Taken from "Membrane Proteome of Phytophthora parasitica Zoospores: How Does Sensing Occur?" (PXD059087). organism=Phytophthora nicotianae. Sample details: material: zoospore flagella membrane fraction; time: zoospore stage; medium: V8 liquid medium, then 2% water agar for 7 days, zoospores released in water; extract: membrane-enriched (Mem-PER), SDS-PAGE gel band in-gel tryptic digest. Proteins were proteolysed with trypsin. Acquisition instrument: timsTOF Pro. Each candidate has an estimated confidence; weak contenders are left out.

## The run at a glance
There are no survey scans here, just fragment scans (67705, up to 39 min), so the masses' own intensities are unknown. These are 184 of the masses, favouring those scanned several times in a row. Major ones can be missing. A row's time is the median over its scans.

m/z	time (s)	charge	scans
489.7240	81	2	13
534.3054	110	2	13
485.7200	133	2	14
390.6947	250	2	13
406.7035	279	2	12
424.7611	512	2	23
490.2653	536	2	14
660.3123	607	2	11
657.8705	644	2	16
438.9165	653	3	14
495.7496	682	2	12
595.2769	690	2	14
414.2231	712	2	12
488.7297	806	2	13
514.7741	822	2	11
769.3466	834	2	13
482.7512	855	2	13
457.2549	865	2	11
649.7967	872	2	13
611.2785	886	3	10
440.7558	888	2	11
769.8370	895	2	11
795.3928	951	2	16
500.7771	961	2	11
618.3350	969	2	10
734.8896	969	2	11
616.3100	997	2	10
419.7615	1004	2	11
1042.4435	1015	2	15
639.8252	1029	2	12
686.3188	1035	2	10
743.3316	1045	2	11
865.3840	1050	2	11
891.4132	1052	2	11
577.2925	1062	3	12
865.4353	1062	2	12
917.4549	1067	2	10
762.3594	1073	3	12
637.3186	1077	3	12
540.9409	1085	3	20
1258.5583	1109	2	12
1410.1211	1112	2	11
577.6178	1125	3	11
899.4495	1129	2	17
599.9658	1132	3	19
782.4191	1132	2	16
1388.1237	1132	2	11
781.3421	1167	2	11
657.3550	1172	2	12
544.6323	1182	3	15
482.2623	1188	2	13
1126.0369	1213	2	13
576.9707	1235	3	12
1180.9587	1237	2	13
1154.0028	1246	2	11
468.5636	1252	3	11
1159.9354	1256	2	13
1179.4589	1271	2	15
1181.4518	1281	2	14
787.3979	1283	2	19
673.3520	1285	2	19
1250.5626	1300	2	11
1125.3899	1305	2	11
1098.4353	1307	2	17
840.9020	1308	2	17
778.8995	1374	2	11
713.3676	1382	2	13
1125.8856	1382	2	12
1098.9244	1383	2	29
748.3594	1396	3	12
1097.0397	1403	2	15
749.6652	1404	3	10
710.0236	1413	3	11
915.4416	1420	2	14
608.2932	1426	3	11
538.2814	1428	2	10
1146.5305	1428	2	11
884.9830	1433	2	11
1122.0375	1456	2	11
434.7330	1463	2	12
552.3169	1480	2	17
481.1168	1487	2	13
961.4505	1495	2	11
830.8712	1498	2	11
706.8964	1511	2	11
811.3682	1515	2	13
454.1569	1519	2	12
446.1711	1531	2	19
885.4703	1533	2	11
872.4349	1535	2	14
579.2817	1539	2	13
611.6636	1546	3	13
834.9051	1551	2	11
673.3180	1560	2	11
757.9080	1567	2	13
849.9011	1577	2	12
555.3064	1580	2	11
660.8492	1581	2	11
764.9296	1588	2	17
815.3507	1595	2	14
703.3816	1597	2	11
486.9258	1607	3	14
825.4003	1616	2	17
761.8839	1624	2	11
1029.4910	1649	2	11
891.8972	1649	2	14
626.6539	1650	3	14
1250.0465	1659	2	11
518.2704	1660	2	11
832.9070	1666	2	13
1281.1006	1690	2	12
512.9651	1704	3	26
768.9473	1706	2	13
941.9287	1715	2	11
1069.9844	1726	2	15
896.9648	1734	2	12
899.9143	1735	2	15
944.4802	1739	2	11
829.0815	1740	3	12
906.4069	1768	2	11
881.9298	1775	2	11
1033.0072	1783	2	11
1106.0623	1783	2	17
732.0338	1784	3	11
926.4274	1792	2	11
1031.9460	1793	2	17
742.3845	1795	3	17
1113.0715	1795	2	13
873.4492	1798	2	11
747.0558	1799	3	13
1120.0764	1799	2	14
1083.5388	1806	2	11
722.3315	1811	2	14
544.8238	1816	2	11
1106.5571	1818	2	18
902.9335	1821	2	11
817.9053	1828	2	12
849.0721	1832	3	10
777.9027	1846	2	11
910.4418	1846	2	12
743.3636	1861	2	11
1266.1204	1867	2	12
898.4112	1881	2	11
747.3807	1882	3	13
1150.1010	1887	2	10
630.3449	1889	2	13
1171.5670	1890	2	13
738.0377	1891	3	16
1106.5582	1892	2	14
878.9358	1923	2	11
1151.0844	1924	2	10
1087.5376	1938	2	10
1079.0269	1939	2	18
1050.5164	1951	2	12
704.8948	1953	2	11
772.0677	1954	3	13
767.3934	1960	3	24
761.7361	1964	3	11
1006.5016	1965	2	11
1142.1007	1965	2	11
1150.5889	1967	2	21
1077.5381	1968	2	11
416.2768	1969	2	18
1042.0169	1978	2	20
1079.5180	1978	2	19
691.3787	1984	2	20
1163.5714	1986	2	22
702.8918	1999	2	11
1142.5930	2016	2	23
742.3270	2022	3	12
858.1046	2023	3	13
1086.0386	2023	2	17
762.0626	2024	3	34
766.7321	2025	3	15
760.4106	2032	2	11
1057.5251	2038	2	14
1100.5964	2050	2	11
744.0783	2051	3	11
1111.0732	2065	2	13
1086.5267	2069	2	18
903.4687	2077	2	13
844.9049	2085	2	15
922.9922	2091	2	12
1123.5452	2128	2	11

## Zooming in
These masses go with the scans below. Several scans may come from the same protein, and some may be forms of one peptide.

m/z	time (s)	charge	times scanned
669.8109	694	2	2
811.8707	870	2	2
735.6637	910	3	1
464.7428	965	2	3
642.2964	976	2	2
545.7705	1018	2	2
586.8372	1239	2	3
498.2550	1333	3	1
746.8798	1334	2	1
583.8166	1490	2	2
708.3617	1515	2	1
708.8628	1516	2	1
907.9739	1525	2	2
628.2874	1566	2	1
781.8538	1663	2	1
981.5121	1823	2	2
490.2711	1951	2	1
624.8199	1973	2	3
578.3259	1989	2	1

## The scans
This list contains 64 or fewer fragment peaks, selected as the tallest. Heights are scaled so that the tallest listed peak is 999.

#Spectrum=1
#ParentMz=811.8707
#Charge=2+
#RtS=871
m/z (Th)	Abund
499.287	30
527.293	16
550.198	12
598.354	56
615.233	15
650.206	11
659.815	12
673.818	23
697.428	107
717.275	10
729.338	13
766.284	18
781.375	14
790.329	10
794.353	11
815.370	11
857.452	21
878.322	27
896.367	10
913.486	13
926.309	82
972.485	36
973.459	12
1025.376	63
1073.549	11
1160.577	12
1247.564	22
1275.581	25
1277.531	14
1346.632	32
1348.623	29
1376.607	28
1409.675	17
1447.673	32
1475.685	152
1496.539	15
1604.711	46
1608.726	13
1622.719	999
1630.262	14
What it could be:
  VKDGVVVC(cam)DTSDAEE [very strong]
Protein: Croquemort-like mating protein M82 (L917_19008, W2K7G3)
Peak identities: 1622.719 (p+); 1475.685 (b14+); 697.428 (b7+); 926.309 (y8+); 1025.376 (y9+); 598.354 (b6+); 972.485 (b9+); 1447.673 (a14+); 1346.632 (b13+); 499.287 (b5+); 1275.581 (b12+); 673.818 (b13++); 857.452 (b8+); 766.284 (y7+); 729.338 (b14-H2O++); 1160.577 (b11+); 550.198 (y5+); 1073.549 (b10+)

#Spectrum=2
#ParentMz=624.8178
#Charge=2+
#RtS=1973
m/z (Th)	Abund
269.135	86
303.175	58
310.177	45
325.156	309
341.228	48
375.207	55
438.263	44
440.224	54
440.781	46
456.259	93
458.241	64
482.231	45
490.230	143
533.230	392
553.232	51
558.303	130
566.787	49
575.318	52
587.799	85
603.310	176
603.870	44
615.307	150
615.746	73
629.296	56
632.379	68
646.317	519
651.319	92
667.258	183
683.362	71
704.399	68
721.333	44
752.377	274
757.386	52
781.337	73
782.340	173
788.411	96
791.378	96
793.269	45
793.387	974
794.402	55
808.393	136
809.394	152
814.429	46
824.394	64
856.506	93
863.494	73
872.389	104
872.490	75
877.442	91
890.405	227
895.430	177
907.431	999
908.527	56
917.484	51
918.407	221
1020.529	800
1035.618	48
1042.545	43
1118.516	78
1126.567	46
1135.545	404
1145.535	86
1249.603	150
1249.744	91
What it could be:
  IDINFLDDGAR [very strong]
Protein: Croquemort-like mating protein M82 (L917_19008, W2K7G3)
Peak identities: 907.431 (y8+); 793.387 (y7+); 1020.529 (y9+); 646.317 (y6+); 1135.545 (y10+); 533.230 (y5+); 890.405 (y8-NH3+); 603.310 (b5+); 490.230 (int DINF); 1118.516 (y10-NH3+); 303.175 (y3+); 629.296 (y6-NH3+); 375.207 (int INF); 575.318 (a5+)

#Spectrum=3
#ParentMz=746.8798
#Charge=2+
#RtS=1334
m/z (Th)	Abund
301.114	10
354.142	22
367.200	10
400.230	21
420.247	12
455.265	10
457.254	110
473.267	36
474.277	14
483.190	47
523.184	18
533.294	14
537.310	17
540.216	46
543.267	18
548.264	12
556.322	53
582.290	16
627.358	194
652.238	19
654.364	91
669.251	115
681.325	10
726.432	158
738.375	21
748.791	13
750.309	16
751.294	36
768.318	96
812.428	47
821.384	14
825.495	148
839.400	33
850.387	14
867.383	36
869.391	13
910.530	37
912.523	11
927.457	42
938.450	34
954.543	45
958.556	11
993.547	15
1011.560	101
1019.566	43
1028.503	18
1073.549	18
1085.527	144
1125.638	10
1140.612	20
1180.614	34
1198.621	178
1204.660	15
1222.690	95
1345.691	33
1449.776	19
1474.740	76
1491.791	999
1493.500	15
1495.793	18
What it could be:
  FFLGTDSAPHVSSK [very strong]
Protein: Dihydroorotase, mitochondrial (L915_16290, W2G3F1)
Peak identities: 1198.621 (y12+); 1085.527 (y11+); 654.364 (y6+); 812.428 (y8+); 927.457 (y9+); 1180.614 (y12-H2O+); 839.400 (b8+); 1345.691 (y13+); 738.375 (p-NH3++); 1028.503 (y10+); 543.267 (y11++); 821.384 (b8-H2O+); 420.247 (y4+); 681.325 (b6+)

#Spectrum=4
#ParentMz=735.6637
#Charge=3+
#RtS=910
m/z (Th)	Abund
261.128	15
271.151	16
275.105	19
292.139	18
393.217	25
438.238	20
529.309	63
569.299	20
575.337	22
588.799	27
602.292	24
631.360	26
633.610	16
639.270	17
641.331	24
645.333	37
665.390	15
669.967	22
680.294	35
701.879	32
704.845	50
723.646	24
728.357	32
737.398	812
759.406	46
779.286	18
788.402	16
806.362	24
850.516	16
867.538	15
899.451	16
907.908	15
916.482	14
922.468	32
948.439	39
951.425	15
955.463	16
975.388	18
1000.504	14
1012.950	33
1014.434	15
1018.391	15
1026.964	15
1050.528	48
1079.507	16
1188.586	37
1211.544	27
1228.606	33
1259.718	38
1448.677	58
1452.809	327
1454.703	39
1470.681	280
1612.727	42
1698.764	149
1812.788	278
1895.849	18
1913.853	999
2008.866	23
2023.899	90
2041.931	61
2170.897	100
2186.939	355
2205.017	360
What it could be:
  YQTNSYTC(cam)HQYETPSGLR [very strong]
Protein: Trafficking protein particle complex subunit (AM587_10017731, W2J7E0)
Peak identities: 1913.853 (y16+); 1812.788 (y15+); 1698.764 (y14+); 2023.899 (y17-H2O+); 529.309 (y5+); 2041.931 (y17+); 1448.677 (y12+); 1050.528 (y9+); 759.406 (y7+); 948.439 (y16-H2O++); 1012.950 (y17-NH3++); 922.468 (y8+); 806.362 (y13++); 275.105 (b2-NH3+); 1895.849 (y16-H2O+); 1018.391 (b8+)

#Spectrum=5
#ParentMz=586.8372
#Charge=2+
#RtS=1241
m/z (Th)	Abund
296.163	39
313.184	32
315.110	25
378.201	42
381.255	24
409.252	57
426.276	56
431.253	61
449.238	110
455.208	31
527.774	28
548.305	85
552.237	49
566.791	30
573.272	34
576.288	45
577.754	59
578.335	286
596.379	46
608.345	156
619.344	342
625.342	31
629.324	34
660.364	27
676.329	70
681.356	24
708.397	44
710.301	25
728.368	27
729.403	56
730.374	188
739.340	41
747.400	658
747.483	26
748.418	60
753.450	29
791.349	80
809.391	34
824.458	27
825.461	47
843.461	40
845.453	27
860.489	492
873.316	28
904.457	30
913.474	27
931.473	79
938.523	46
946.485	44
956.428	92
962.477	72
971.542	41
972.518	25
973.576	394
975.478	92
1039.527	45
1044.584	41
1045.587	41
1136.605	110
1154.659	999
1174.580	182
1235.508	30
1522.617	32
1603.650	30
What it could be:
  QALLQAVASGSK [very strong]
Protein: Dihydroorotase, mitochondrial (L915_16290, W2G3F1)
Peak identities: 747.400 (y8+); 860.489 (y9+); 973.576 (y10+); 619.344 (y7+); 578.335 (p-NH3++); 730.374 (y8-NH3+); 608.345 (b6-NH3+); 449.238 (y5+); 548.305 (y6+); 409.252 (b4-NH3+); 426.276 (b4+); 729.403 (y8-H2O+); 378.201 (y4+); 843.461 (y9-NH3+); 296.163 (b3-NH3+); 313.184 (b3+)

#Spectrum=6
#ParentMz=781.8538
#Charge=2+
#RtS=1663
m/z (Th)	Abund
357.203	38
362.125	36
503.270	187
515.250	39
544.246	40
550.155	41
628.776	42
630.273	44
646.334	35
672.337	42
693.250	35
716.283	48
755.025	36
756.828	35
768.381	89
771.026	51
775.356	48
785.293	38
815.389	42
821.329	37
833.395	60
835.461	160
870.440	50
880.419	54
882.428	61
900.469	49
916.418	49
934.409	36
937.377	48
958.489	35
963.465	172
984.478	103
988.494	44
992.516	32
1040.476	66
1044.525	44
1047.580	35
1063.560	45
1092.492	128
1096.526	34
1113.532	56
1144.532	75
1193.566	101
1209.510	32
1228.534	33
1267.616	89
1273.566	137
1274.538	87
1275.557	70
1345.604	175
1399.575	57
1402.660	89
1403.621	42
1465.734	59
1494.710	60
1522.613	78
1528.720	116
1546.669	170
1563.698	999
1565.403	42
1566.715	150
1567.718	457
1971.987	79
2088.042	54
What it could be:
  AFAC(cam)ENGADFYGIK [strong]
Protein: Dihydroorotase, mitochondrial (L915_16290, W2G3F1)
Peak identities: 1273.566 (y11+); 984.478 (y9+); 1399.575 (b13-NH3+); 1113.532 (y10+); 870.440 (y8+); 628.776 (y11-NH3++); 821.329 (b8+)

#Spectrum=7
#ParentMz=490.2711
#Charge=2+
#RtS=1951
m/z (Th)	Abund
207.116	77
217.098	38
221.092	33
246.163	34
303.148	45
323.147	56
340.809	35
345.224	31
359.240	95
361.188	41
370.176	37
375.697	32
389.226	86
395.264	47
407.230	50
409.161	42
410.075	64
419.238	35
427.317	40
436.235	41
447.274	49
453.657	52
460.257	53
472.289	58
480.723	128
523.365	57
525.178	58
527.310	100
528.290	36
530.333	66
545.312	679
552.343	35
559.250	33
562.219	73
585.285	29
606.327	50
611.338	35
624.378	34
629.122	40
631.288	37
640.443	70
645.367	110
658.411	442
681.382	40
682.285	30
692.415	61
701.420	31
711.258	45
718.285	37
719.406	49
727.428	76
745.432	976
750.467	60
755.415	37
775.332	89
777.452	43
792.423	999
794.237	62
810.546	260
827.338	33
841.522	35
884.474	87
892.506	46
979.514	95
What it could be:
  SFSIWLAR [strong]
Protein: Uncharacterized protein (L915_14026, W2GDE4)
Peak identities: 745.432 (y6+); 545.312 (y4+); 658.411 (y5+); 527.310 (y4-H2O+); 359.240 (y3+); 207.116 (a2+); 727.428 (y6-H2O+); 892.506 (y7+); 217.098 (b2-H2O+); 528.290 (y4-NH3+)

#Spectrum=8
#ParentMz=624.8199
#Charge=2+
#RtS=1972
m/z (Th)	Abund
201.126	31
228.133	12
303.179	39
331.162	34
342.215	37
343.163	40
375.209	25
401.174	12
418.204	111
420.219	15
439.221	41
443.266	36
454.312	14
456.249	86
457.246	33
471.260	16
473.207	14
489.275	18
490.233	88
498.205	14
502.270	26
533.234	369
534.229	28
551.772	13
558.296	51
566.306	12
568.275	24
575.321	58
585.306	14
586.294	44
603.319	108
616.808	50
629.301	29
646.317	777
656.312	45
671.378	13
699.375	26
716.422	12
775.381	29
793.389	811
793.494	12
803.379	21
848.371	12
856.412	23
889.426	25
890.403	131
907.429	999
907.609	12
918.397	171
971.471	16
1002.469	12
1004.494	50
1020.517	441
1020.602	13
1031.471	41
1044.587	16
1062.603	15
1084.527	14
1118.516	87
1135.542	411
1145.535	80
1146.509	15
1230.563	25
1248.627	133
The same precursor as scan 2 and at about the same time. Shared peaks include that scan's b5+, y3+, y5+, y6+, y7+, y8+, y9+ and y10+.
What it could be:
  IDINFLDDGAR [very strong]
Protein: Croquemort-like mating protein M82 (L917_19008, W2K7G3)
Peak identities: 907.429 (y8+); 793.389 (y7+); 646.317 (y6+); 1020.517 (y9+); 1135.542 (y10+); 533.234 (y5+); 1248.627 (p+); 890.403 (y8-NH3+); 418.204 (y4+); 603.319 (b5+); 490.233 (int DINF); 1118.516 (y10-NH3+); 456.249 (b4+); 575.321 (a5+); 586.294 (b5-NH3+); 439.221 (b4-NH3+); 343.163 (int DIN); 303.179 (y3+); 201.126 (a2+); 775.381 (y7-H2O+); 699.375 (b6-NH3+); 889.426 (y8-H2O+); 568.275 (y10++); 585.306 (b5-H2O+); 228.133 (int IN)

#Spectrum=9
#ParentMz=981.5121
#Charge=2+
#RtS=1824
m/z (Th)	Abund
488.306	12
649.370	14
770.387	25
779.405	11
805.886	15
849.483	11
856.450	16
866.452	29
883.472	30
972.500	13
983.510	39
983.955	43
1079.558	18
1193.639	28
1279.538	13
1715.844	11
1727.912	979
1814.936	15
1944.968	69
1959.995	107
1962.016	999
What it could be:
  FSPPNNLLVNSQYNNIK [strong]
Protein: Croquemort-like mating protein M82 (L917_19008, W2K7G3)
Peak identities: 1962.016 (p+); 1727.912 (y15+); 883.472 (b8+); 866.452 (y7+); 770.387 (b7+); 1079.558 (y9+); 1814.936 (y16+); 649.370 (int PPNNLL); 972.500 (p-H2O++); 779.405 (y6+)

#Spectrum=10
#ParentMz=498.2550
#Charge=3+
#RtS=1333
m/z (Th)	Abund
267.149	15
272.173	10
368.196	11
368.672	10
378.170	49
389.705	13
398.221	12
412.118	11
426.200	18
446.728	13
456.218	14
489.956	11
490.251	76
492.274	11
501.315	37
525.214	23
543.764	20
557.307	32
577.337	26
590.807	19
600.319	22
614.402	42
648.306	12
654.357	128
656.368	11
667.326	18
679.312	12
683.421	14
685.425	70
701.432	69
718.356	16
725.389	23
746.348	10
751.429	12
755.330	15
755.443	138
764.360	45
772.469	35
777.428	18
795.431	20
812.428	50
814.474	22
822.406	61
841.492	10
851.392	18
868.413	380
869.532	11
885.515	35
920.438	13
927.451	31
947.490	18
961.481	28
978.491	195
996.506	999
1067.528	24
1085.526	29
The same neutral mass as scan 3, in a different charge state and at about the same time. The peaks in common include that scan's y6+, y8+, y9+ and y11+.
What it could be:
  FFLGTDSAPHVSSK [strong]
Protein: Dihydroorotase, mitochondrial (L915_16290, W2G3F1)
Peak identities: 654.357 (y6+); 812.428 (y8+); 557.307 (y5+); 927.451 (y9+); 1085.526 (y11+); 1067.528 (y11-H2O+); 725.389 (y7+); 590.807 (y12-H2O++); 267.149 (a2+)

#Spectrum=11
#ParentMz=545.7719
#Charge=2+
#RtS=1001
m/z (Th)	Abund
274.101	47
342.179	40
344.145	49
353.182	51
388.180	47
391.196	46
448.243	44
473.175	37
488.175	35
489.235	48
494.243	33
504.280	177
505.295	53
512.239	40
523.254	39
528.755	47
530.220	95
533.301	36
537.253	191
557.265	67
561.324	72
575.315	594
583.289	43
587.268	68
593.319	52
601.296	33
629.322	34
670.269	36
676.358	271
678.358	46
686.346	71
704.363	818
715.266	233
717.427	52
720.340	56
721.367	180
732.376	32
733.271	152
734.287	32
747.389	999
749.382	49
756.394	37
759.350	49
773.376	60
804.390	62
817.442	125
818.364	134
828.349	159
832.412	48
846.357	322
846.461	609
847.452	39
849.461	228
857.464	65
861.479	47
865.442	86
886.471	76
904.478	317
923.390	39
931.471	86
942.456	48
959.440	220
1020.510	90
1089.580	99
What it could be:
  ADSLEAIESR [very strong]
Protein: Uncharacterized protein (L915_14026, W2GDE4)
Peak identities: 704.363 (y6+); 575.315 (y5+); 904.478 (y8+); 537.253 (p-NH3++); 504.280 (y4+); 817.442 (y7+); 886.471 (y8-H2O+); 686.346 (y6-H2O+); 587.268 (b6+); 274.101 (b3+); 391.196 (y3+)

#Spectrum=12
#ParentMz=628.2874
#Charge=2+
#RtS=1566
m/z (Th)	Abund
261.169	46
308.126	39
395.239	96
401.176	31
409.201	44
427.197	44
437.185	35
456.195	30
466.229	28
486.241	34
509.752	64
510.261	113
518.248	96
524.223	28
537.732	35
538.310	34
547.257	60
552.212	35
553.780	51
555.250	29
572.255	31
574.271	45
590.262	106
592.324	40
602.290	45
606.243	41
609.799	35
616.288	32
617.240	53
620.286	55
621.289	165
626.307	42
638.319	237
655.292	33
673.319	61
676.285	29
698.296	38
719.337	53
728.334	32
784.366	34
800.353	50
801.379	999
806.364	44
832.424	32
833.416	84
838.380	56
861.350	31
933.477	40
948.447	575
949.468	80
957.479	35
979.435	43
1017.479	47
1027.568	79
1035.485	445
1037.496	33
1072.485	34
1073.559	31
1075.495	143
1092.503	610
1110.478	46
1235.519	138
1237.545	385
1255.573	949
What it could be:
  YGSFYQDFTK [very strong]
Protein: TRP C-terminal domain-containing protein (AM587_10015618, A0A0W8C8E7)
Peak identities: 801.379 (y6+); 1255.573 (p+); 1092.503 (y9+); 948.447 (y7+); 1035.485 (y8+); 638.319 (y5+); 621.289 (y5-NH3+); 1075.495 (y9-NH3+); 510.261 (y4+); 518.248 (y8++); 395.239 (y3+); 1017.479 (y8-H2O+); 308.126 (b3+); 437.185 (b4-H2O+); 784.366 (y6-NH3+); 861.350 (b7+)

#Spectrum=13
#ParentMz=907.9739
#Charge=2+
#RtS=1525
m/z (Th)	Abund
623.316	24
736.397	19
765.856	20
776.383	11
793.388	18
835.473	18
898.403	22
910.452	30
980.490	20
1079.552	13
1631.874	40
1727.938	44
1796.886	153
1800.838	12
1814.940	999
Compared with scan 9, the neutral mass is about 147.08 Da lighter. Shared peaks include scan 9's y9+ and y15+. Moved by the same mass: scan 9's b7+ to 623.316 (b6+ here), b8+ to 736.397 (b7+ here).
What it could be:
  SPPNNLLVNSQYNNIK [strong]
Protein: Croquemort-like mating protein M82 (L917_19008, W2K7G3)
Peak identities: 1814.940 (p+); 1727.938 (y15+); 623.316 (b6+); 980.490 (y8+); 736.397 (b7+); 835.473 (b8+); 1079.552 (y9+)

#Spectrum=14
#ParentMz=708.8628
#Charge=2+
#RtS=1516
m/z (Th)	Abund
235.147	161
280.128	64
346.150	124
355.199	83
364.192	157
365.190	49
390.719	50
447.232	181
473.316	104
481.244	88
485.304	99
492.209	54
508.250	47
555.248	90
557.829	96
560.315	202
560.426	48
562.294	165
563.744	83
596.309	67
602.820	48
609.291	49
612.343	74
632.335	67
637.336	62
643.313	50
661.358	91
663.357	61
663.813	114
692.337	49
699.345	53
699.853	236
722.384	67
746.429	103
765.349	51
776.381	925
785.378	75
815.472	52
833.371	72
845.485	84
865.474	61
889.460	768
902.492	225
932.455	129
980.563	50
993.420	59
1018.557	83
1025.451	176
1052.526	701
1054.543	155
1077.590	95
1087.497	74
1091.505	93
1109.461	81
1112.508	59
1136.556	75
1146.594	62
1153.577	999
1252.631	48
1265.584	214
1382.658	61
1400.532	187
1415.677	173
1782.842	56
What it could be:
  YVTYIDVEAGTGK isolated at M+1 [very strong]
Protein: Croquemort-like mating protein M82 (L917_19008, W2K7G3)
Peak identities: 1153.577 (y11+); 776.381 (y8+); 889.460 (y9+); 1052.526 (y10+); 699.853 (p-NH3++); 562.294 (y6+); 235.147 (a2+); 364.192 (b3+); 661.358 (y7+); 1136.556 (y11-NH3+); 699.345 (p-H2O++); 1252.631 (y12+)

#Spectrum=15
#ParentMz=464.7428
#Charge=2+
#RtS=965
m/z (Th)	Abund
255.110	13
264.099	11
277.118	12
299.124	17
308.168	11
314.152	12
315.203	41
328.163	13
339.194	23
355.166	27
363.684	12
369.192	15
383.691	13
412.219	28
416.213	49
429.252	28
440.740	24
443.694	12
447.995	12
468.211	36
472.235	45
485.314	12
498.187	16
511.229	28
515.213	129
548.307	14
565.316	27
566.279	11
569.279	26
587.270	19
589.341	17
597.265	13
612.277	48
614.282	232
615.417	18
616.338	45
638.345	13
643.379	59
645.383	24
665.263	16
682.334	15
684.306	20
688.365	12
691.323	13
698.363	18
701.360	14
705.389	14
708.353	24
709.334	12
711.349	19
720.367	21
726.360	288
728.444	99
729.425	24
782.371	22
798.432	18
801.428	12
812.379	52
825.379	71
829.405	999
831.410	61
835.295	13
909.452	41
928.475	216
What it could be: no confident match

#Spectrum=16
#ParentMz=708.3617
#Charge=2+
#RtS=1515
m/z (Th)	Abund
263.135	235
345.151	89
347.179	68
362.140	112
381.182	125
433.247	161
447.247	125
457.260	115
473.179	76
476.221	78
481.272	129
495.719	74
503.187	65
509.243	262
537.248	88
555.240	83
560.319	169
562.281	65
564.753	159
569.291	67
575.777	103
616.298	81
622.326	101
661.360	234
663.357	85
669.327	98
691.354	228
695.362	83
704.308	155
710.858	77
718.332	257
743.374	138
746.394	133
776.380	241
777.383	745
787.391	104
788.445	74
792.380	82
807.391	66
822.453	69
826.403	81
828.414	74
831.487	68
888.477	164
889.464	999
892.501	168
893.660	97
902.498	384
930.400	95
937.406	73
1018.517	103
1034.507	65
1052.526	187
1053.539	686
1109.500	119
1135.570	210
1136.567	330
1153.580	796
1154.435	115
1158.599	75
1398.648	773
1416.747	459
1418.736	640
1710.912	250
What it could be:
  YVTYIDVEAGTGK [very strong]
Protein: Croquemort-like mating protein M82 (L917_19008, W2K7G3)
Peak identities: 889.464 (y9+); 1153.580 (y11+); 1136.567 (y11-NH3+); 509.243 (b4-H2O+); 776.380 (y8+); 263.135 (b2+); 661.360 (y7+); 1135.570 (y11-H2O+); 1052.526 (y10+); 433.247 (y5+); 622.326 (b5-H2O+); 1034.507 (y10-H2O+); 562.281 (y6+)

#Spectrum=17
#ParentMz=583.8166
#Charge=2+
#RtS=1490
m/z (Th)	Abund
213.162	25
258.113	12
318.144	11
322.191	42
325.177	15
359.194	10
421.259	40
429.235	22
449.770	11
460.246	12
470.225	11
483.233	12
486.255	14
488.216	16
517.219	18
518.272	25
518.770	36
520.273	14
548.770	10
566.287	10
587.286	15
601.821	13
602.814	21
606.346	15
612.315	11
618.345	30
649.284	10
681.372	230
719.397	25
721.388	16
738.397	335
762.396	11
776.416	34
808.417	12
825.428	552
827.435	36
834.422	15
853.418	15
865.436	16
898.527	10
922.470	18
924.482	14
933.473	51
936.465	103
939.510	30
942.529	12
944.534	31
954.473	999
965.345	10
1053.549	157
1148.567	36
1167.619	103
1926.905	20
What it could be:
  LVESGPYVFR [very strong]
Protein: Croquemort-like mating protein M82 (L917_19008, W2K7G3)
Peak identities: 954.473 (y8+); 825.428 (y7+); 738.397 (y6+); 681.372 (y5+); 1053.549 (y9+); 936.465 (y8-H2O+); 322.191 (y2+); 421.259 (y3+); 518.770 (y9-NH3++); 827.435 (b8-H2O+); 518.272 (y9-H2O++); 213.162 (b2+); 429.235 (b4+); 486.255 (b5+); 808.417 (y7-NH3+); 318.144 (int GPY)

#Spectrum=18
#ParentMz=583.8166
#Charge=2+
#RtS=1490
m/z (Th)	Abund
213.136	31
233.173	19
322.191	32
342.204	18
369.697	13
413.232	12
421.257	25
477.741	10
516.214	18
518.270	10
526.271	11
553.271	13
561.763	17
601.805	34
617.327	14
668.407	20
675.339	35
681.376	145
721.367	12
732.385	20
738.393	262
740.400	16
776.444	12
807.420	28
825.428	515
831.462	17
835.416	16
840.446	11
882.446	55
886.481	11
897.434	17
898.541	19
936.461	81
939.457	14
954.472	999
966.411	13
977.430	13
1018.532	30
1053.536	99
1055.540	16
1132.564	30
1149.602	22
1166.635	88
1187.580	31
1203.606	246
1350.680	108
The same precursor as scan 17 and at about the same time. Shared peaks include scan 17's y2+, y3+, y5+, y6+, y7+, y8+ and y9+.
What it could be:
  LVESGPYVFR [very strong]
Protein: Croquemort-like mating protein M82 (L917_19008, W2K7G3)
Peak identities: 954.472 (y8+); 825.428 (y7+); 738.393 (y6+); 681.376 (y5+); 1053.536 (y9+); 936.461 (y8-H2O+); 322.191 (y2+); 807.420 (y7-H2O+); 421.257 (y3+); 342.204 (b3+); 369.697 (y6++); 721.367 (y6-NH3+); 518.270 (y9-H2O++); 477.741 (y8++)

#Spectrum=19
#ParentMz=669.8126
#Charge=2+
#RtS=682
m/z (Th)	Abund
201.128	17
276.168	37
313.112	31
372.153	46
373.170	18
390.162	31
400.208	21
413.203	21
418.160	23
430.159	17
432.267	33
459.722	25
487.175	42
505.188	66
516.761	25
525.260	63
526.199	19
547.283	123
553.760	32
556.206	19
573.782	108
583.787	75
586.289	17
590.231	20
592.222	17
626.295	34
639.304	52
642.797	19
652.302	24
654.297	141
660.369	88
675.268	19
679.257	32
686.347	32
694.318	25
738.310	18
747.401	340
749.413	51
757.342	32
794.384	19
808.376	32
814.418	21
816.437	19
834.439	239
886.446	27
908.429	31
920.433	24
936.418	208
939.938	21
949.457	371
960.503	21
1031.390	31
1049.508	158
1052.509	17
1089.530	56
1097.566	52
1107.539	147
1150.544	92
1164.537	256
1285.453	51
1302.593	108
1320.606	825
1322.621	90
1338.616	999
What it could be:
  SSGGTDSSLDGVTR [very strong]
Protein: TRP C-terminal domain-containing protein (AM587_10015618, A0A0W8C8E7)
Peak identities: 1338.616 (p+); 949.457 (y9+); 747.401 (y7+); 1164.537 (y12+); 834.439 (y8+); 1107.539 (y11+); 547.283 (y5+); 573.782 (y12-H2O++); 660.369 (y6+); 505.188 (b6+); 1089.530 (y11-H2O+); 372.153 (b5-H2O+); 487.175 (b6-H2O+); 276.168 (y2+); 626.295 (y13++); 679.257 (b8+); 390.162 (b5+); 516.761 (y10-H2O++); 816.437 (y8-H2O+); 373.170 (int SLDG); 592.222 (b7+)

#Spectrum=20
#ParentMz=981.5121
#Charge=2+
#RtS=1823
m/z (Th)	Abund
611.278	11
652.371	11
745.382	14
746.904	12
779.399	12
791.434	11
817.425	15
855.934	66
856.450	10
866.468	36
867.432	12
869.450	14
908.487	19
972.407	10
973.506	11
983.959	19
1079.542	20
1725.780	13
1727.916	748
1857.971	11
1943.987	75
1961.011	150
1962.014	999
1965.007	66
Same precursor as scan 9 and at about the same time. Shared peaks include scan 9's y6+, y9+ and y15+.
What it could be:
  FSPPNNLLVNSQYNNIK [weak]
Protein: Croquemort-like mating protein M82 (L917_19008, W2K7G3), if the peptide is right
Peak identities: 1962.014 (p+); 1727.916 (y15+); 855.934 (y15-NH3++); 1079.542 (y9+); 779.399 (y6+)

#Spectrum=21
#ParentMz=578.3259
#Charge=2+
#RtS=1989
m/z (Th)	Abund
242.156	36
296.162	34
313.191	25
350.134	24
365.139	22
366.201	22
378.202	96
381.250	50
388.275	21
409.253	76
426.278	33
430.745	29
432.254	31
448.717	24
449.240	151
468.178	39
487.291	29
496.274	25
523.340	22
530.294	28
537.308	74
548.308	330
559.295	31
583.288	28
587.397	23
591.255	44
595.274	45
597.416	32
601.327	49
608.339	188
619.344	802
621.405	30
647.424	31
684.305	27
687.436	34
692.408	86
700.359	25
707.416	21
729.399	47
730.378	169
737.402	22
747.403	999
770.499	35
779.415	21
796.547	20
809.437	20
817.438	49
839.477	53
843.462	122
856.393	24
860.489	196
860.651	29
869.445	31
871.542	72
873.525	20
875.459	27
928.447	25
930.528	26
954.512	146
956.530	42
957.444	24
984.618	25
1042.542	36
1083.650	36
Against scan 5, the neutral mass is about 17.02 Da lighter. Shared peaks include scan 5's y4+, y5+, y6+, y7+, y8+ and y9+. Shifted by that mass: that scan's b3+ to 296.162, b4+ to 409.253.
What it could be:
  (pyro)-QALLQAVASGSK [very strong]
Protein: Dihydroorotase, mitochondrial (L915_16290, W2G3F1)
Peak identities: 747.403 (y8+); 619.344 (y7+); 548.308 (y6+); 860.489 (y9+); 608.339 (b6+); 730.378 (y8-NH3+); 449.240 (y5+); 843.462 (y9-NH3+); 378.202 (y4+); 409.253 (b4+); 537.308 (b5+); 381.250 (a4+); 601.327 (y7-H2O+); 729.399 (y8-H2O+); 296.162 (b3+); 430.745 (y9++); 487.291 (y10++); 530.294 (y6-H2O+); 313.191 (int LQA); 707.416 (b7+)

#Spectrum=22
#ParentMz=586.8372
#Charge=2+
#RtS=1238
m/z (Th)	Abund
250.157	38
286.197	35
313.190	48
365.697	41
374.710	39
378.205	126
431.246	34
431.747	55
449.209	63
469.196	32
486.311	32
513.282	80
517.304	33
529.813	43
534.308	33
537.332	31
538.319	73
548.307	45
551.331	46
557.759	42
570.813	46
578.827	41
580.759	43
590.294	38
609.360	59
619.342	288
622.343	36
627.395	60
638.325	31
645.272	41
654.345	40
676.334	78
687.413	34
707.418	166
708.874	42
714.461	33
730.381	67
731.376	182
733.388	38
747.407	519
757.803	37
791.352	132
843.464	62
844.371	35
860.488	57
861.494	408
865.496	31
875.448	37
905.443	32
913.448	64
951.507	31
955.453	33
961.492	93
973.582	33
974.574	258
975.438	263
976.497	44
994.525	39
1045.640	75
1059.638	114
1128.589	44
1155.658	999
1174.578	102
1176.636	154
The same precursor as scan 5 and at about the same time. Shared peaks include that scan's b3+, y4+, y6+, y7+, y8+, y9+ and y10+.
What it could be:
  QALLQAVASGSK [very strong]
Protein: Dihydroorotase, mitochondrial (L915_16290, W2G3F1)
Peak identities: 747.407 (y8+); 619.342 (y7+); 707.418 (b7-NH3+); 378.205 (y4+); 730.381 (y8-NH3+); 843.464 (y9-NH3+); 860.488 (y9+); 313.190 (b3+); 548.307 (y6+); 365.697 (y8-NH3++); 973.582 (y10+); 865.496 (b9-NH3+)

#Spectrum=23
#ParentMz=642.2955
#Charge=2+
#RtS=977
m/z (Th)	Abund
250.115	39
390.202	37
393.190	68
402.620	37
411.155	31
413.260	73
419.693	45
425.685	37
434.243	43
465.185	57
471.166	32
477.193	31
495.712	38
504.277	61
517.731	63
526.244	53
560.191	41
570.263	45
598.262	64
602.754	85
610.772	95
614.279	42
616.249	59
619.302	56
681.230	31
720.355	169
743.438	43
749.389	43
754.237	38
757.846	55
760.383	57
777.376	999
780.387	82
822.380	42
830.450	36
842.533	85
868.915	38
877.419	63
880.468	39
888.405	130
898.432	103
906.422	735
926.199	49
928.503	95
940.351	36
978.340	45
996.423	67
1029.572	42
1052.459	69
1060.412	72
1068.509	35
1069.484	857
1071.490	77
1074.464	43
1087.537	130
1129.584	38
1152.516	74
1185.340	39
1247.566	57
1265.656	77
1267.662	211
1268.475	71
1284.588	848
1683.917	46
What it could be:
  DVYEGTDDTIR [very strong]
Protein: Uncharacterized protein (L915_14026, W2GDE4)
Peak identities: 777.376 (y7+); 1069.484 (y9+); 906.422 (y8+); 720.355 (y6+); 888.405 (y8-H2O+); 1052.459 (y9-NH3+); 504.277 (y4+); 619.302 (y5+); 526.244 (y9-H2O++)

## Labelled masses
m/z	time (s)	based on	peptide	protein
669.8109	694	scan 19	SSGGTDSSLDGVTR	TRP C-terminal domain-containing protein (A0A0W8C8E7)
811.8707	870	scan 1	VKDGVVVC(cam)DTSDAEE	Croquemort-like mating protein M82 (W2K7G3)
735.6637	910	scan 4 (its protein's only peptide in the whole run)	YQTNSYTC(cam)HQYETPSGLR	Trafficking protein particle complex subunit (W2J7E0) (rests on one peptide)
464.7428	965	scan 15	unknown	-
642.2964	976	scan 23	DVYEGTDDTIR	Uncharacterized protein (W2GDE4)
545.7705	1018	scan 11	ADSLEAIESR	Uncharacterized protein (W2GDE4)
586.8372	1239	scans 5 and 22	QALLQAVASGSK	Dihydroorotase, mitochondrial (W2G3F1)
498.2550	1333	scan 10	FFLGTDSAPHVSSK	Dihydroorotase, mitochondrial (W2G3F1)
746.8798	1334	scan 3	FFLGTDSAPHVSSK	Dihydroorotase, mitochondrial (W2G3F1)
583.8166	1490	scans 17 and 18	LVESGPYVFR	Croquemort-like mating protein M82 (W2K7G3)
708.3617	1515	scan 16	YVTYIDVEAGTGK	Croquemort-like mating protein M82 (W2K7G3)
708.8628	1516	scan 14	YVTYIDVEAGTGK isolated at M+1	Croquemort-like mating protein M82 (W2K7G3)
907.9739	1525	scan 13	SPPNNLLVNSQYNNIK	Croquemort-like mating protein M82 (W2K7G3)
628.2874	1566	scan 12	YGSFYQDFTK	TRP C-terminal domain-containing protein (A0A0W8C8E7)
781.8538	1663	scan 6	AFAC(cam)ENGADFYGIK	Dihydroorotase, mitochondrial (W2G3F1)
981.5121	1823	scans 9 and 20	FSPPNNLLVNSQYNNIK	Croquemort-like mating protein M82 (W2K7G3)
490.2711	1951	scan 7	SFSIWLAR	Uncharacterized protein (W2GDE4)
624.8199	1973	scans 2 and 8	IDINFLDDGAR	Croquemort-like mating protein M82 (W2K7G3)
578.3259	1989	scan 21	(pyro)-QALLQAVASGSK	Dihydroorotase, mitochondrial (W2G3F1)

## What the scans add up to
- Scans 1, 2, 8, 9, 13, 14, 16, 17 and 18: 6 peptides of Croquemort-like mating protein M82 (L917_19008, W2K7G3). These scans cover residues 67-81, 122-131, 137-147, 522-538 and 605-617 of its 724 residues. Scan 20 may belong here too.
- Scans 3, 5, 6, 10, 21 and 22: 3 peptides of Dihydroorotase, mitochondrial (L915_16290, W2G3F1). These scans cover residues 270-281, 283-296 and 331-344 of its 386 residues.
- Scans 7, 11 and 23: 3 peptides of Uncharacterized protein (L915_14026, W2GDE4). These scans cover residues 280-298 and 369-378 of its 408 residues.
- Scans 12 and 19: 2 peptides of TRP C-terminal domain-containing protein (AM587_10015618, A0A0W8C8E7). These scans cover residues 204-217 and 355-364 of its 560 residues.